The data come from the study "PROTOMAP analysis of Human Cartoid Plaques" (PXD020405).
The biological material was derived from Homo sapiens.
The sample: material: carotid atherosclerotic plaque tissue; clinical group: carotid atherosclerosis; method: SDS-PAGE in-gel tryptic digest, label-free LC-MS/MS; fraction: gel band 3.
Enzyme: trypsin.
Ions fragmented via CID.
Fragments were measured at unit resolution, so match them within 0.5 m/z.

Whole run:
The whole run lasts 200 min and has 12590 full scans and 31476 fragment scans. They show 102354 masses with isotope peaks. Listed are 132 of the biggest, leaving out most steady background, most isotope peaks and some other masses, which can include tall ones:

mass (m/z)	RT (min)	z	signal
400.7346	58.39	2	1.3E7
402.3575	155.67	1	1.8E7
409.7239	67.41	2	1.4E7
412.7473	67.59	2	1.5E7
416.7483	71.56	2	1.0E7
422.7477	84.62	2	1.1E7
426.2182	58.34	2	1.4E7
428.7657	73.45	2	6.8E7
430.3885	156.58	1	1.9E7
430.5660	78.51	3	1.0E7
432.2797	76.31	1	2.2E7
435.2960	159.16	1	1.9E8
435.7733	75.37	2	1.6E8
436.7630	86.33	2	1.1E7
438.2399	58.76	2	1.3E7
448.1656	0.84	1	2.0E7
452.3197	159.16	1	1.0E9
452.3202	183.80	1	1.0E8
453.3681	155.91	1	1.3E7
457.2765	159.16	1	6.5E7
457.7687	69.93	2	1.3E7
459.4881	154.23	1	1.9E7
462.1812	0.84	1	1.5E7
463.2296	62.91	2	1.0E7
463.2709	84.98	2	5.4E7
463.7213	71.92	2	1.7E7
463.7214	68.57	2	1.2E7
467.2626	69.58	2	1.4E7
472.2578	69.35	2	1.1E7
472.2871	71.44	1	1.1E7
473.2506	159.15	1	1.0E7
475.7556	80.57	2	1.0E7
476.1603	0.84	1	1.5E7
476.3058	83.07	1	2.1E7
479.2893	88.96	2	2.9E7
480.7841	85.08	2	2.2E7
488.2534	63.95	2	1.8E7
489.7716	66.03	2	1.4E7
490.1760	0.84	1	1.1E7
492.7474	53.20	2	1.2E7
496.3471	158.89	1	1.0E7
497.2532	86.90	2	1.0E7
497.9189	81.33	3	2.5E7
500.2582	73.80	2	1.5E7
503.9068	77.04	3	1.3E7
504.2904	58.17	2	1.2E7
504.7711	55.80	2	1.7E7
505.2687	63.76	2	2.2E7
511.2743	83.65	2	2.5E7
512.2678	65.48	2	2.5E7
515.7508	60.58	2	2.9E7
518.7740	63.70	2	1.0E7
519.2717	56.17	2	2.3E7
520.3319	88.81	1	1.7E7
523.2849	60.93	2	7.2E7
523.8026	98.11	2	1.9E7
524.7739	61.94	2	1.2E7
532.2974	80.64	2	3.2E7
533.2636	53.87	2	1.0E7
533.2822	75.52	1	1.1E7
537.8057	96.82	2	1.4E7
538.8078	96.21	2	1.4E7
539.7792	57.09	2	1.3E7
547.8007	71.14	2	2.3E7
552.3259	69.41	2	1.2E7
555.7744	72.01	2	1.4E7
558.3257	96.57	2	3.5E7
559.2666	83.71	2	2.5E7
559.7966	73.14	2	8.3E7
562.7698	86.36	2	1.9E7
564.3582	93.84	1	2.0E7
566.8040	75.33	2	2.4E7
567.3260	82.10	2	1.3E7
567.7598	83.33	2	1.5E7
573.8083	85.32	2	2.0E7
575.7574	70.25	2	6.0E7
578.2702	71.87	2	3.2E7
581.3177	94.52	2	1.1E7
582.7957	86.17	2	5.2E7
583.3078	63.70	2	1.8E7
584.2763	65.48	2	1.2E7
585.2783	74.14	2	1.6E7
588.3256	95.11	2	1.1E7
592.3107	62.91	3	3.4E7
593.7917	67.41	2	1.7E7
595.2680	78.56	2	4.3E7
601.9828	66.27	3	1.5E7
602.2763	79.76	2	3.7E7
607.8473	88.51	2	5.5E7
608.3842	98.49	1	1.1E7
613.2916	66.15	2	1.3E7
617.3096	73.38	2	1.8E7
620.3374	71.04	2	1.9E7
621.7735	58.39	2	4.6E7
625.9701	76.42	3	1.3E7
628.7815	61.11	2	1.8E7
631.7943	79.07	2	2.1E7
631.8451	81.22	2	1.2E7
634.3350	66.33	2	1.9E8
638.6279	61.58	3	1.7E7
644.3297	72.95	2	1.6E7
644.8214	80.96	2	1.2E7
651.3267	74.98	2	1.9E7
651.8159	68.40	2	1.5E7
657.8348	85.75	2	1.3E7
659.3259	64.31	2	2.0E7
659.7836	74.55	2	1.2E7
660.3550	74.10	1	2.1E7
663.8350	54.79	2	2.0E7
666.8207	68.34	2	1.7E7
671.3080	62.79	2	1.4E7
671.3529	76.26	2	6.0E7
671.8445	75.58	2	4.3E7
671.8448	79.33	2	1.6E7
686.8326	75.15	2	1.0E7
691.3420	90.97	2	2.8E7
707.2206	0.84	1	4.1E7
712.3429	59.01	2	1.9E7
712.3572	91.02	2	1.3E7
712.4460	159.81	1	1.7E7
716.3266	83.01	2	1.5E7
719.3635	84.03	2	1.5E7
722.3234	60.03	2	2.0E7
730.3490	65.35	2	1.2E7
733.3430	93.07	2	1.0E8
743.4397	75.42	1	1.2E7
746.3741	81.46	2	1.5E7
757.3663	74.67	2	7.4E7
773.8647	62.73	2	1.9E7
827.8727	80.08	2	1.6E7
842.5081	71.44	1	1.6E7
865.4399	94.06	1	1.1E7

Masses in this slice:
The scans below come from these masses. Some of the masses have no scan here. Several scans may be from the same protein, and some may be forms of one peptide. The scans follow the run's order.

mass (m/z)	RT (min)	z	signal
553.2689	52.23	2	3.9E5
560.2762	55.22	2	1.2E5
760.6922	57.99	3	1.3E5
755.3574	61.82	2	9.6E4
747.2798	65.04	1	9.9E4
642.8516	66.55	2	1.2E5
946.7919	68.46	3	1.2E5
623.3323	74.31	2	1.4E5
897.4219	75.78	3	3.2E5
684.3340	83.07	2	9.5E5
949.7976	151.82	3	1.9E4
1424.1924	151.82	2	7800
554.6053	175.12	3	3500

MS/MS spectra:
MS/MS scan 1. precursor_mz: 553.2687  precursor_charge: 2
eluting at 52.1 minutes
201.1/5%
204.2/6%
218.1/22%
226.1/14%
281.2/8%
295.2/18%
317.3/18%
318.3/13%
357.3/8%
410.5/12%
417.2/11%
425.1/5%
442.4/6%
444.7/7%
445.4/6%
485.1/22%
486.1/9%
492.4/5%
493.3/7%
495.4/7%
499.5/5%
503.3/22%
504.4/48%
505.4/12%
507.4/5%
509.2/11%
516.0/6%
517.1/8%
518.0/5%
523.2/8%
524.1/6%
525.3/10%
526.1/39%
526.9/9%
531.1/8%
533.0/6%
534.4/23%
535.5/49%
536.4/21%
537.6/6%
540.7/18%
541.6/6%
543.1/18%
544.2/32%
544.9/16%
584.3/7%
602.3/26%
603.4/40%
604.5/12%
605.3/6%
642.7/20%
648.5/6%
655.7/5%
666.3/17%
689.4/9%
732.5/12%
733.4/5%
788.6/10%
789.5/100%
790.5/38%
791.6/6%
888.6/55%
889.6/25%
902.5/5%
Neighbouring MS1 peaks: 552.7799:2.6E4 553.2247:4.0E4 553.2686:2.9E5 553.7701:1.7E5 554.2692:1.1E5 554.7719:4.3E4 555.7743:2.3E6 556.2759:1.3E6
Match: GC[Carbamidomethyl]VGEVSVNGK (prob. 0.99)
From: Basement membrane-specific heparan sulfate proteoglycan core protein (HSPG2, P98160)
Labelled peaks: y2 (204.2); b2 (218.1); b3 (317.3); y3 (318.3); y4 (417.2); b5 (503.3); y5 (504.4); y5 iso1 (505.4); parent-H2O(2+) (544.2); b6-H2O (584.3); b6 (602.3); y6 (603.4); y6 iso1 (604.5); b7 (689.4); y7 (732.5); y7 iso1 (733.4); b8 (788.6); y8 (789.5); y8 iso1 (790.5); y9 (888.6); y9 iso1 (889.6); b9 (902.5)

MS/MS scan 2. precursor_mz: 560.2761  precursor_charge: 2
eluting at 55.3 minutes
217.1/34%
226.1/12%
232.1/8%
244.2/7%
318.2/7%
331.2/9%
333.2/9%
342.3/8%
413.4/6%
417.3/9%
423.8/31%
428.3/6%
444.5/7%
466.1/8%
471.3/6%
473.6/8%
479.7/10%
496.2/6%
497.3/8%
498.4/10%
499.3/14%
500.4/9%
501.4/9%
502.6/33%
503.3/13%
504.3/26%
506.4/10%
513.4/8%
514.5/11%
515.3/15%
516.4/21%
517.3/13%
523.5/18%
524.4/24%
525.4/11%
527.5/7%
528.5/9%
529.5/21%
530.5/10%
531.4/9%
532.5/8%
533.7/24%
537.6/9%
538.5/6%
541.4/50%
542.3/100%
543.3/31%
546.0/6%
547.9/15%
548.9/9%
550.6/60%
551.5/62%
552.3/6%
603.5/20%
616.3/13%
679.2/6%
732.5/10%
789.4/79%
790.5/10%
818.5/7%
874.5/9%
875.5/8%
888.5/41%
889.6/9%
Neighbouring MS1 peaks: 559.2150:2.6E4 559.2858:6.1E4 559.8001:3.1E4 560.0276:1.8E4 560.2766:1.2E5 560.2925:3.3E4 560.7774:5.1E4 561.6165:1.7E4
Against scan 1, the neutral mass is about 14.01 Da heavier. The peaks in common include that scan's y3, y4, y5, y6, y7, y8 and y9. Shifted by that mass: that scan's b2 to 232.1, b3 to 331.2, b6 to 616.3.
Match: GC[Propionamide]VGEVSVNGK (prob. 0.70); alternatively something unlisted (prob. 0.30)
From: Basement membrane-specific heparan sulfate proteoglycan core protein (HSPG2, P98160), if the peptide is right
Labelled peaks: b2 (232.1); y3 (318.2); b3 (331.2); y4 (417.3); b5-H2O (499.3); y5 (504.3); parent-H2O(2+) (551.5); y6 (603.5); b6 (616.3); y7 (732.5); y8 (789.4); y8 iso1 (790.5); y9 (888.5); y9 iso1 (889.6)

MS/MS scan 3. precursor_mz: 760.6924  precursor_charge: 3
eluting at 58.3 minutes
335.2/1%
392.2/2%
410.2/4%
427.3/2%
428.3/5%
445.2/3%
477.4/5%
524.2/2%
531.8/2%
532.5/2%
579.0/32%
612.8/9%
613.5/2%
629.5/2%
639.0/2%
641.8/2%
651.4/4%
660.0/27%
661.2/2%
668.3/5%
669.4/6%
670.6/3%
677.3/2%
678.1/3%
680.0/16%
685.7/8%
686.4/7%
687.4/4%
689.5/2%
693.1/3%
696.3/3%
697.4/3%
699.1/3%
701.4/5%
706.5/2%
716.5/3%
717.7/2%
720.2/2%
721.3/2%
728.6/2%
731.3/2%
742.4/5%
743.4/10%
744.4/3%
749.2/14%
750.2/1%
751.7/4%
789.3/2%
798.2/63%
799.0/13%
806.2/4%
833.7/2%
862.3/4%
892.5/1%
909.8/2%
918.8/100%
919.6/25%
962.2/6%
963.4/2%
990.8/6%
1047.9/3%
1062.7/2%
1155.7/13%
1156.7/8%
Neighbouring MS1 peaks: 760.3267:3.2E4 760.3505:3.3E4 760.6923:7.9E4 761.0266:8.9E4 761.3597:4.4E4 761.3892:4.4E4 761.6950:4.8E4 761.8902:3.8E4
Match: GENGSP[Oxidation]GAPGAP[Oxidation]GHP[Oxidation]GPP[Oxidation]GPVGPAGK (prob. 0.50); alternatively GENGSP[Oxidation]GAPGAP[Oxidation]GHP[Oxidation]GPPGP[Oxidation]VGPAGK (prob. 0.05); alternatively GENGSP[Oxidation]GAPGAP[Oxidation]GHP[Oxidation]GPPGPVGP[Oxidation]AGK (prob. 0.05); alternatively GENGSP[Oxidation]GAP[Oxidation]GAPGHP[Oxidation]GPP[Oxidation]GPVGPAGK (prob. 0.05); alternatively something unlisted (prob. 0.35)
The site of the modification is ambiguous.
From: Collagen alpha-1(III) chain (COL3A1, P02461), if the peptide is right
Labelled peaks, taking the likeliest candidate: b5 (445.2); y21(3+) (612.8); b8-H2O (668.3); b17(2+) (743.4); y17(2+) (749.2); y18(2+) (798.2); y19(2+) (833.7); y21(2+) (918.8); y22(2+) (962.2)

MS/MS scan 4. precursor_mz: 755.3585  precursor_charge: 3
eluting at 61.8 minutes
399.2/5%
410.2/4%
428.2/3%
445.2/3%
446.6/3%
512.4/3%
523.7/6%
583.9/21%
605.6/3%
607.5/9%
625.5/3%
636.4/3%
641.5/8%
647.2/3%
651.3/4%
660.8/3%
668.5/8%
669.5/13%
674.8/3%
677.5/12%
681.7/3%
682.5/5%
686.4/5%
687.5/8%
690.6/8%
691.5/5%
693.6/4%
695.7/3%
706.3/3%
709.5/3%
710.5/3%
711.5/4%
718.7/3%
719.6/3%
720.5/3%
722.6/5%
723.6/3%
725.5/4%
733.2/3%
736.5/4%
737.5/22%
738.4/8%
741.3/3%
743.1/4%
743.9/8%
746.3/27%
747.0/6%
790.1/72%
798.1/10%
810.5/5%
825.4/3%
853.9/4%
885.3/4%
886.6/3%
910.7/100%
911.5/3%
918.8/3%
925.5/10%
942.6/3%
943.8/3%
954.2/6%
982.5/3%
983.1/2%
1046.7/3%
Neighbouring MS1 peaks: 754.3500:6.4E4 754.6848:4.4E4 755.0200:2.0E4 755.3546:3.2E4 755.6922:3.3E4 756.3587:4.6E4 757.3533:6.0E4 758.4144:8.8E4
Match: unidentified

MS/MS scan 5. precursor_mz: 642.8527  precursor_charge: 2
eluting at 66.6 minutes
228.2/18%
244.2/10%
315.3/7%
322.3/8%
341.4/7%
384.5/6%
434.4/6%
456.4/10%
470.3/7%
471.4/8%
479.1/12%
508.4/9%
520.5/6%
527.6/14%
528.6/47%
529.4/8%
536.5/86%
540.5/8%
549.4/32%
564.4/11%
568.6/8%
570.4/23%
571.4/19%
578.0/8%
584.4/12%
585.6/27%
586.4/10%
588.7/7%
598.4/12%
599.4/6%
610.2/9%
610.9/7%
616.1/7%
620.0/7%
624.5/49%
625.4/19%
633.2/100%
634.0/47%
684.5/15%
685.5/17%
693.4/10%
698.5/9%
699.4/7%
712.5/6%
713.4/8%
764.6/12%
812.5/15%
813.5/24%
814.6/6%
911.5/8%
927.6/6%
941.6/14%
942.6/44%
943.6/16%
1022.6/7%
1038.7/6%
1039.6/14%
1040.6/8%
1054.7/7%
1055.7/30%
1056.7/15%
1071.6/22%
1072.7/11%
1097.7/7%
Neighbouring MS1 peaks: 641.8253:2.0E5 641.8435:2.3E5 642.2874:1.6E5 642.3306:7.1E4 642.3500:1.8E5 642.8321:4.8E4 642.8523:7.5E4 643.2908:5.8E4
Match: MVP[Oxidation]LLN[Deamidated]KNNPK (prob. 0.25); alternatively M[Oxidation]VPLLNKN[Deamidated]NPK (prob. 0.25); alternatively M[Oxidation]VPLLN[Deamidated]KNNPK (prob. 0.05); alternatively something unlisted (prob. 0.45)
The site of the modification is ambiguous.
From: Junction plakoglobin (JUP, P14923), if the peptide is right
Labelled peaks, taking the likeliest candidate: y2 (244.2); y3-NH3 (341.4); y8(2+) (471.4); b5 (570.4); b6 (685.5); y6-NH3 (698.5); b7 (813.5); b7 iso1 (814.6); b8 (927.6); y8 (941.6); y9 (1054.7)

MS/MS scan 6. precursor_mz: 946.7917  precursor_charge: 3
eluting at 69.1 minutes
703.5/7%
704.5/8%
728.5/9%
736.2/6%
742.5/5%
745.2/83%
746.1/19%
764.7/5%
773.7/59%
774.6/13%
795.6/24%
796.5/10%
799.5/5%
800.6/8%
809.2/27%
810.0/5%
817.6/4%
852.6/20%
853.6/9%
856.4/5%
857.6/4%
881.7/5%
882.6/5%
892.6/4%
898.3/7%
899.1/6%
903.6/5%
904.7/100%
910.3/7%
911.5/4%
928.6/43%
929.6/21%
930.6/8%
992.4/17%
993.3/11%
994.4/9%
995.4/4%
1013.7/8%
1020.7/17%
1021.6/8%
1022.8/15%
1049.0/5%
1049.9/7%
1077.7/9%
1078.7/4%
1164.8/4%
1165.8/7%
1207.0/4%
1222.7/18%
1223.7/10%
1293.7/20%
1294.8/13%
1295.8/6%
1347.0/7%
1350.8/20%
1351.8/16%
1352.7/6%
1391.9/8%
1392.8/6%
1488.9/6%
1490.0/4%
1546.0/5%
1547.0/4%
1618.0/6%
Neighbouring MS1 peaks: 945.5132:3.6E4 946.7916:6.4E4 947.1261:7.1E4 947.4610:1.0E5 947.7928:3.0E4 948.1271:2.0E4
Match: GAP[Oxidation]GEKGEGGPP[Oxidation]GVAGPP[Oxidation]GGSGPAGPP[Oxidation]GPQGVK (prob. 0.30); alternatively something unlisted (prob. 0.70)
From: Collagen alpha-1(III) chain (COL3A1, P02461), if the peptide is right
Labelled peaks: b8 (742.5); y17(2+) (745.2); y18(2+) (773.7); y8 (795.6); y8 iso1 (796.5); b9 (799.5); y19(2+) (809.2); y9 (852.6); y9 iso1 (853.6); b10 (856.4); b21(2+) (881.7); y23(2+) (992.4); b25-H2O(2+) (1013.7); y11 (1020.7); y11 iso1 (1021.6); b25(2+) (1022.8); y12 (1077.7); y12 iso1 (1078.7); y13 (1164.8); b14 (1222.7); b14 iso1 (1223.7); b15 (1293.7); b15 iso1 (1294.8); b16 (1350.8); b16 iso1 (1351.8); y16 (1391.9); y16 iso1 (1392.8); y17 (1488.9); y17 iso1 (1490.0); y18 (1546.0); y18 iso1 (1547.0); b19 (1618.0)

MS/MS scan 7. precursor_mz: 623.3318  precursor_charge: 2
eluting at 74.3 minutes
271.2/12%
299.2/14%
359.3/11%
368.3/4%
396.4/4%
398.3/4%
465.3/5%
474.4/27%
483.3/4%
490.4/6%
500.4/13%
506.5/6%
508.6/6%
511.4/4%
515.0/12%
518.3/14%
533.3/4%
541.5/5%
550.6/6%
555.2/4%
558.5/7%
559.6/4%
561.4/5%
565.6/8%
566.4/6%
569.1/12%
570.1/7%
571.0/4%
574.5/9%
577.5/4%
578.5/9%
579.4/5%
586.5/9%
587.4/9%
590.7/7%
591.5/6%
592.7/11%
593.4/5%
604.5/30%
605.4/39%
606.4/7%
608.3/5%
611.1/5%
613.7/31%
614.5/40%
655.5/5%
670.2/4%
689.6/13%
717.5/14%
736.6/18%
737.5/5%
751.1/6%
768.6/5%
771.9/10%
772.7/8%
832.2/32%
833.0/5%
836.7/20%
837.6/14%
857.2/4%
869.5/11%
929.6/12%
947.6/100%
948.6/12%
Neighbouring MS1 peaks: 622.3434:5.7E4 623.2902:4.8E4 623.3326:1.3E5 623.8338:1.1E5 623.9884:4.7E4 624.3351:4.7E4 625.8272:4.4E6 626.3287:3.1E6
Match: AAGVPSATITW[Oxidation]R (prob. 0.45); alternatively something unlisted (prob. 0.55)
From: Basement membrane-specific heparan sulfate proteoglycan core protein (HSPG2, P98160), if the peptide is right
Labelled peaks: a4 (271.2); b4 (299.2); y2-H2O (359.3); a5 (368.3); b5 (396.4); y8(2+) (474.4); b6 (483.3); y9-H2O(2+) (515.0); parent-H2O(2+) (614.5); b8 (655.5); b9 (768.6); b10 (869.5); y8 (947.6); y8 iso1 (948.6)

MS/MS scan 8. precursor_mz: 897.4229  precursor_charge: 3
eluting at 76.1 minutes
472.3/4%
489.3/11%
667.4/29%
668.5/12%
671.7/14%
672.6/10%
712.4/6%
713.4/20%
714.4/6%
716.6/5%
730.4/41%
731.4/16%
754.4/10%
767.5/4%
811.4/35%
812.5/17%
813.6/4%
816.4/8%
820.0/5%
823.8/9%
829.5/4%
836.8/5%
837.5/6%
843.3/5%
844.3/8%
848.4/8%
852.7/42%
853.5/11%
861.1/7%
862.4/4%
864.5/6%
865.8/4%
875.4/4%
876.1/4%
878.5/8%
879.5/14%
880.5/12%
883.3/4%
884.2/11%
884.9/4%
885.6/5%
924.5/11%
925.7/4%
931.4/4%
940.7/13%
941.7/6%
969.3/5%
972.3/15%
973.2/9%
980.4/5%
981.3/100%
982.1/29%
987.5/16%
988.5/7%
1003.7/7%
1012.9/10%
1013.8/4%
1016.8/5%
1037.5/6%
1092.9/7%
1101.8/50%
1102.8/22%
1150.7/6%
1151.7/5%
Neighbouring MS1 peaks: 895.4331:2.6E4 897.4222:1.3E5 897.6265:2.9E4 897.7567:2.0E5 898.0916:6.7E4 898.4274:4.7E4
Match: GFP[Oxidation]GNP[Oxidation]GAP[Oxidation]GSP[Oxidation]GPAGQQGAIGSP[Oxidation]GPAGPR (prob. 0.35); alternatively something unlisted (prob. 0.65)
From: Collagen alpha-1(III) chain (COL3A1, P02461), if the peptide is right
Labelled peaks: b5-NH3 (472.3); b5 (489.3); y7 (667.4); y7 iso1 (668.5); b8-H2O (712.4); b8-NH3 (713.4); b8-NH3 iso1 (714.4); b8 (730.4); b8 iso1 (731.4); y8 (754.4); y17(2+) (767.5); y9 (811.4); y9 iso1 (812.5); b18(2+) (820.0); b19(2+) (848.4); y19(2+) (852.7); b20(2+) (884.2); y10 (924.5); y10 iso1 (925.7); b21(2+) (940.7); y22-H2O(2+) (972.3); y22(2+) (981.3); b11 (987.5); b11 iso1 (988.5); b23(2+) (1012.9); y25(2+) (1101.8)

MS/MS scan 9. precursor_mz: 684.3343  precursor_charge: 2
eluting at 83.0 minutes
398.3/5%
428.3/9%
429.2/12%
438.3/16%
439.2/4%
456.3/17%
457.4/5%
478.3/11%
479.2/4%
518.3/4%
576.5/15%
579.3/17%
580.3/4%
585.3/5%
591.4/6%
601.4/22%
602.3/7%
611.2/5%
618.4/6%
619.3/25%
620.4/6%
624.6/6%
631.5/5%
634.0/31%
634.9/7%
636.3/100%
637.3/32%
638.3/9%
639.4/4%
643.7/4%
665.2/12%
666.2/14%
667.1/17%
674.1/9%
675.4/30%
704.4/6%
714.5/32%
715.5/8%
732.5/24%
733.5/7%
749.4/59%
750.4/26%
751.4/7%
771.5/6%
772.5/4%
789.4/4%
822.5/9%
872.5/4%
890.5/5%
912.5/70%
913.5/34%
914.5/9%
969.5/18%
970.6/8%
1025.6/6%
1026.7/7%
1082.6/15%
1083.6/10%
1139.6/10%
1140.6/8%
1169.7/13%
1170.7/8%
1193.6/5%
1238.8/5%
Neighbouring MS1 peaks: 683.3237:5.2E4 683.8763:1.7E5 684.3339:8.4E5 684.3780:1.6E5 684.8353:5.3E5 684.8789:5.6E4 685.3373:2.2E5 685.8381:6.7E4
Match: TPSGLYLGTC[Carbamidomethyl]E[Methyl]R (prob. 0.85); alternatively something unlisted (prob. 0.15)
From: Basement membrane-specific heparan sulfate proteoglycan core protein (HSPG2, P98160)
Labelled peaks: a5 (428.3); b5-H2O (438.3); b5 (456.3); b5 iso1 (457.4); y3 (478.3); y3 iso1 (479.2); y10-H2O(2+) (576.5); y4 (579.3); y4 iso1 (580.3); y10(2+) (585.3); a6 (591.4); b6-H2O (601.4); b6-H2O iso1 (602.3); b6 (619.3); b6 iso1 (620.4); y11(2+) (634.0); y5 (636.3); y5 iso1 (637.3); parent-H2O(2+) (675.4); a7 (704.4); b7-H2O (714.5); b7-H2O iso1 (715.5); b7 (732.5); b7 iso1 (733.5); y6 (749.4); y6 iso1 (750.4); b8-H2O (771.5); b8 (789.4); b9-H2O (872.5); b9 (890.5); y7 (912.5); y7 iso1 (913.5); y8 (1025.6); y9 (1082.6); y9 iso1 (1083.6); y10 (1169.7); y10 iso1 (1170.7); b11 (1193.6)

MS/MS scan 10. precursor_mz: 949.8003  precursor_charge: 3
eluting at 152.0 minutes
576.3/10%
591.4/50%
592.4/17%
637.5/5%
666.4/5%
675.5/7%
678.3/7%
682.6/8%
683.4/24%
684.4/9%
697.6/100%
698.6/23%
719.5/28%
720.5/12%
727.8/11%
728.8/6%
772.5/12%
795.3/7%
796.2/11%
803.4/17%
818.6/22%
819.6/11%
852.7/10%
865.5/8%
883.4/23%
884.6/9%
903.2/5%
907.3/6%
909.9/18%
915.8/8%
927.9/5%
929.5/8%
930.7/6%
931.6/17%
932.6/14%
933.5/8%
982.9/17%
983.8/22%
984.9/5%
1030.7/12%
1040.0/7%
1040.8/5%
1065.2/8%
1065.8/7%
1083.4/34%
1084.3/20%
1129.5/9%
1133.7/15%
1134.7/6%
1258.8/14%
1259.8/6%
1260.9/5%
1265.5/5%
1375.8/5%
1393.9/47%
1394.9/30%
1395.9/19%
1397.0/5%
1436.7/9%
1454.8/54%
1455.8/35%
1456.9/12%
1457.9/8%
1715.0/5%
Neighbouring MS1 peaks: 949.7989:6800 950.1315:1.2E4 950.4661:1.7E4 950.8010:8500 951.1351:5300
Match: AYYN[Deamidated]GISLFNNPVPYWEVQPATFR (prob. 0.85); alternatively something unlisted (prob. 0.15)
From: Biglycan (BGN, P21810)
Labelled peaks: y5 (591.4); y5 iso1 (592.4); b6-NH3 (666.4); b6 (683.4); b6 iso1 (684.4); y11(2+) (697.6); y6 (719.5); y6 iso1 (720.5); b13(2+) (727.8); y7 (818.6); y7 iso1 (819.6); y14(2+) (852.7); b8-H2O (865.5); b8 (883.4); b8 iso1 (884.6); y15(2+) (909.9); y8-H2O (929.5); y8-H2O iso1 (930.7); y16(2+) (982.9); b9 or y17-H2O(2+) (1030.7); b18(2+) (1065.2); y18(2+) (1083.4); b19(2+) (1129.5); y9 (1133.7); y9 iso1 (1134.7); b11 (1258.8); b11 iso1 (1259.8); y11-H2O (1375.8); y11 (1393.9); y11 iso1 (1394.9); b13 (1454.8); b13 iso1 (1455.8); b15 (1715.0)

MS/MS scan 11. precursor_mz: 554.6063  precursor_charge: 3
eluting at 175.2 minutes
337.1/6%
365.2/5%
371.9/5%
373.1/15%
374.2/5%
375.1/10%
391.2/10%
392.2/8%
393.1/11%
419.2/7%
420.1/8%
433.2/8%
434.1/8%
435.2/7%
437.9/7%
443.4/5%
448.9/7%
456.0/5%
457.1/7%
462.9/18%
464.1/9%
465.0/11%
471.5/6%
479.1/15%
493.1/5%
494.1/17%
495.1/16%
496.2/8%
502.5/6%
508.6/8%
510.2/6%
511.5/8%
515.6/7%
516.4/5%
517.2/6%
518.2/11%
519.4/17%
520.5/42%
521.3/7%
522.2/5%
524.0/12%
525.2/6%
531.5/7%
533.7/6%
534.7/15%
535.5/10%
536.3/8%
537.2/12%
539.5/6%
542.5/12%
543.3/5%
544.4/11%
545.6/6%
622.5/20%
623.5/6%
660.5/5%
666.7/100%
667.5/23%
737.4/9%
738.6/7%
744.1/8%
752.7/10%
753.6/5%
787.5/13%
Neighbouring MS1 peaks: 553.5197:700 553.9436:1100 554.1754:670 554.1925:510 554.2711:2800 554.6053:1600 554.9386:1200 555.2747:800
Match: LAQM[Oxidation]ERENQQLER via the M+1 peak (prob. 0.55); alternatively something unlisted (prob. 0.45)
From: Protein Daple (CCDC88C, Q9P219), if the peptide is right
Labelled peaks: y8(2+) (537.2); y6 (787.5)

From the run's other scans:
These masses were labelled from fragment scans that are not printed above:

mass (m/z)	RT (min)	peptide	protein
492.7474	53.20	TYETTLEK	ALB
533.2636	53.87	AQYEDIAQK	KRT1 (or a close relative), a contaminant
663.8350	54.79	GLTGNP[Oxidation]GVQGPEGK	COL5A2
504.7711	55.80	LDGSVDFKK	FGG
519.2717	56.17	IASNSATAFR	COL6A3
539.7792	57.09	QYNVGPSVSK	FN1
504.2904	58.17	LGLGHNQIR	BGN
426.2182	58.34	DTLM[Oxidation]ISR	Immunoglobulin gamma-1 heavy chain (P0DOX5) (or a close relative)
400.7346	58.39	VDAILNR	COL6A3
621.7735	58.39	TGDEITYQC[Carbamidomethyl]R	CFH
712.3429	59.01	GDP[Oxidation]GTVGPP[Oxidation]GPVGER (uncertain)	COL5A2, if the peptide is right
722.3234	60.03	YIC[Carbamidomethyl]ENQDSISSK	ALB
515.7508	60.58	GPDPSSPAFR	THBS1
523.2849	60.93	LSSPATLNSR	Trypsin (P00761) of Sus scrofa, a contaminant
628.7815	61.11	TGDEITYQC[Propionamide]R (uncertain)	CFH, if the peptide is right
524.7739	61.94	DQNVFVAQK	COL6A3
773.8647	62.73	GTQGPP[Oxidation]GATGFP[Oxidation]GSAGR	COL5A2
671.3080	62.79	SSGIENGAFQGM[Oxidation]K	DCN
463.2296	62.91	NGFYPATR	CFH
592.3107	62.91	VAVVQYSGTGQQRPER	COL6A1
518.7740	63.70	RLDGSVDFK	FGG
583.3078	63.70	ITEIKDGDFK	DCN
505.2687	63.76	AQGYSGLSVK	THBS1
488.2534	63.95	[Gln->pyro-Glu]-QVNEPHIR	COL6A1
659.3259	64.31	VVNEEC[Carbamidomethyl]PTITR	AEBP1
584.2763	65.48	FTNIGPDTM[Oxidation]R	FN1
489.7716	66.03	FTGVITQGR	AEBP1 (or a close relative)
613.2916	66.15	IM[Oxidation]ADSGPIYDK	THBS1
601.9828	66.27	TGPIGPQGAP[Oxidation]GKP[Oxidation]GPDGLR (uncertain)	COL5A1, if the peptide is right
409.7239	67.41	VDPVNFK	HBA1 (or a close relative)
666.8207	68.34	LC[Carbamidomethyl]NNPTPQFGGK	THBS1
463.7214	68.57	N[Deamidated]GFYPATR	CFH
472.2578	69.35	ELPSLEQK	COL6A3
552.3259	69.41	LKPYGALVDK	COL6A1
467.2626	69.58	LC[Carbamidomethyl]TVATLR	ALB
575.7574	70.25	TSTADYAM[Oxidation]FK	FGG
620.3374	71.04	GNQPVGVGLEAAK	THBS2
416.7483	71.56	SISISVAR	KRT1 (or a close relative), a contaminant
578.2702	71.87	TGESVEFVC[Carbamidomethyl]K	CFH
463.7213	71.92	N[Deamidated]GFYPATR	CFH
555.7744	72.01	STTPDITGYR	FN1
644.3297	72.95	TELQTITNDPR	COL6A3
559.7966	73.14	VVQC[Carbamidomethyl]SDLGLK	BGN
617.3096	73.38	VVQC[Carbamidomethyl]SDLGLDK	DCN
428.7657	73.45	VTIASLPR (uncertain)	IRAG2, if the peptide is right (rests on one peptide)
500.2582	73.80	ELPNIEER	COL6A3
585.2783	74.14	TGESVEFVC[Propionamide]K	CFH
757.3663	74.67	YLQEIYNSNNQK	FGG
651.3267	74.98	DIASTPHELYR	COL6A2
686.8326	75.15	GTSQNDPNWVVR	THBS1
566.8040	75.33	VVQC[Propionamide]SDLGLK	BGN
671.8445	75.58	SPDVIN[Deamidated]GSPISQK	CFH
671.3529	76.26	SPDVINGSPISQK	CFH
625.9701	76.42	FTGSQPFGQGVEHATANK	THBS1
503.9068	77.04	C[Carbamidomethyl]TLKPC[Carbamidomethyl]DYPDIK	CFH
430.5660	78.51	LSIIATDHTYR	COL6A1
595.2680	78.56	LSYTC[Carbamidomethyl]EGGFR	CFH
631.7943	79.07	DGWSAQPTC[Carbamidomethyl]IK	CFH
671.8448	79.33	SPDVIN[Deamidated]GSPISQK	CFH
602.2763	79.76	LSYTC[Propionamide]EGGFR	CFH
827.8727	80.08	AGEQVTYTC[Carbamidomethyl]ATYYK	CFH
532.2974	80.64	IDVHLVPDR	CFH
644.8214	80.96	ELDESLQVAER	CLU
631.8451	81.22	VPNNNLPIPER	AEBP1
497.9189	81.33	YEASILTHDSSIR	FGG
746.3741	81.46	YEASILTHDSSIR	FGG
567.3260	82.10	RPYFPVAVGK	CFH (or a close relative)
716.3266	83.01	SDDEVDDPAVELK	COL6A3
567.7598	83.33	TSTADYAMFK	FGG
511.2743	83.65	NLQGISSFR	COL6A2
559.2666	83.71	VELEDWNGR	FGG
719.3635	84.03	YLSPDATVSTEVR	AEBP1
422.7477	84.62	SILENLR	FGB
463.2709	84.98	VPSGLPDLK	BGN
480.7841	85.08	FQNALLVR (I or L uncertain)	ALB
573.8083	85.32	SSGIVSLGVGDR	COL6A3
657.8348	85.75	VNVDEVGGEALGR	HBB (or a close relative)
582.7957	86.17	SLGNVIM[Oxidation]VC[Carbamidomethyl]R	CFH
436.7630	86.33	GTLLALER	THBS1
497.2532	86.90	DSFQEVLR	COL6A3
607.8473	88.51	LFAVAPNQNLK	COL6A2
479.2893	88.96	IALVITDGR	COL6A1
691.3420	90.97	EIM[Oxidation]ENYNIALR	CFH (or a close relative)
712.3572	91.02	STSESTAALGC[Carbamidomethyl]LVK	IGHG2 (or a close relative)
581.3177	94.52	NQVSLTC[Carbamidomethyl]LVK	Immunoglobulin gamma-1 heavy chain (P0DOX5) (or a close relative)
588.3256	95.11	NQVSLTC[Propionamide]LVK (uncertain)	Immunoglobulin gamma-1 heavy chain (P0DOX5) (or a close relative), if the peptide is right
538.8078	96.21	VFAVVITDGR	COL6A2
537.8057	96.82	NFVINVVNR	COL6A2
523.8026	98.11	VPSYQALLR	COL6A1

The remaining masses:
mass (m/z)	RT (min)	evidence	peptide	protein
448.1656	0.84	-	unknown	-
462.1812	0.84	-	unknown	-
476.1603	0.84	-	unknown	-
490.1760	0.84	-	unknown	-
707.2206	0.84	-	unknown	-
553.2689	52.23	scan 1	GC[Carbamidomethyl]VGEVSVNGK	HSPG2
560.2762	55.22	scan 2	GC[Propionamide]VGEVSVNGK (uncertain)	HSPG2, if the peptide is right
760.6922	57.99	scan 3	GENGSP[Oxidation]GAPGAP[Oxidation]GHP[Oxidation]GPP[Oxidation]GPVGPAGK (only a guess)	COL3A1, if the peptide is right
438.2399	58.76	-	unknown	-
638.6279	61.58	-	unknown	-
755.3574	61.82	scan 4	unknown	-
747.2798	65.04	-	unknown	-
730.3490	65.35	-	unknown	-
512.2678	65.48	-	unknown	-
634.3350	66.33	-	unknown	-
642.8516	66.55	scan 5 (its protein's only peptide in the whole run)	MVP[Oxidation]LLN[Deamidated]KNNPK (only a guess)	JUP, if the peptide is right (rests on one peptide)
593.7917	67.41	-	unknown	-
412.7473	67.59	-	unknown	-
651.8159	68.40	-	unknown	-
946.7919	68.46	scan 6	GAP[Oxidation]GEKGEGGPP[Oxidation]GVAGPP[Oxidation]GGSGPAGPP[Oxidation]GPQGVK (only a guess)	COL3A1, if the peptide is right
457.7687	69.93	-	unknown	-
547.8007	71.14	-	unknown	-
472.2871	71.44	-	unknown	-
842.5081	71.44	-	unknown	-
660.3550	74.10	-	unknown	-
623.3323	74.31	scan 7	AAGVPSATITW[Oxidation]R (only a guess)	HSPG2, if the peptide is right
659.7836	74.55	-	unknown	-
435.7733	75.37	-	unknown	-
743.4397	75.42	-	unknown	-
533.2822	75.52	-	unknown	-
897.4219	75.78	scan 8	GFP[Oxidation]GNP[Oxidation]GAP[Oxidation]GSP[Oxidation]GPAGQQGAIGSP[Oxidation]GPAGPR (only a guess)	COL3A1, if the peptide is right
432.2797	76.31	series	probably an ethoxylated polymer, in a series with steps of C2H4O	-
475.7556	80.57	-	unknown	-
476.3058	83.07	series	probably an ethoxylated polymer, in a series with steps of C2H4O	-
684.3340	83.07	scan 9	TPSGLYLGTC[Carbamidomethyl]E[Methyl]R	HSPG2
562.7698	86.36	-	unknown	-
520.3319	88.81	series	probably an ethoxylated polymer, in a series with steps of C2H4O	-
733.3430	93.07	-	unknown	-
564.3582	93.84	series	probably an ethoxylated polymer, in a series with steps of C2H4O	-
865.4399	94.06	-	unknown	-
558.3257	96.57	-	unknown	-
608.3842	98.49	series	probably an ethoxylated polymer, in a series with steps of C2H4O	-
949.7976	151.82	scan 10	AYYN[Deamidated]GISLFNNPVPYWEVQPATFR	BGN
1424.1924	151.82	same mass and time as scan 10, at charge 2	AYYN[Deamidated]GISLFNNPVPYWEVQPATFR	BGN
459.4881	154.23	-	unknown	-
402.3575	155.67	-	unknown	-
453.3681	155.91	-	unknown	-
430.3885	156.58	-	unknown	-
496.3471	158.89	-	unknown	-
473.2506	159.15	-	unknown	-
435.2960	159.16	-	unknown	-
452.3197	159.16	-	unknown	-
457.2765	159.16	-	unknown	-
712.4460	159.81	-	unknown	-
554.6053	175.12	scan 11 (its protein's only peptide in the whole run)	LAQM[Oxidation]ERENQQLER via the M+1 peak (uncertain)	CCDC88C, if the peptide is right (rests on one peptide)
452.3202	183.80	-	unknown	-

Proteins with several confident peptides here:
- Scans 1 and 9: 2 peptides of Basement membrane-specific heparan sulfate proteoglycan core protein (HSPG2, P98160). These scans cover residues 1147-1158 and 4075-4085 of its 4391 residues. Scans 2 and 7 may belong here too.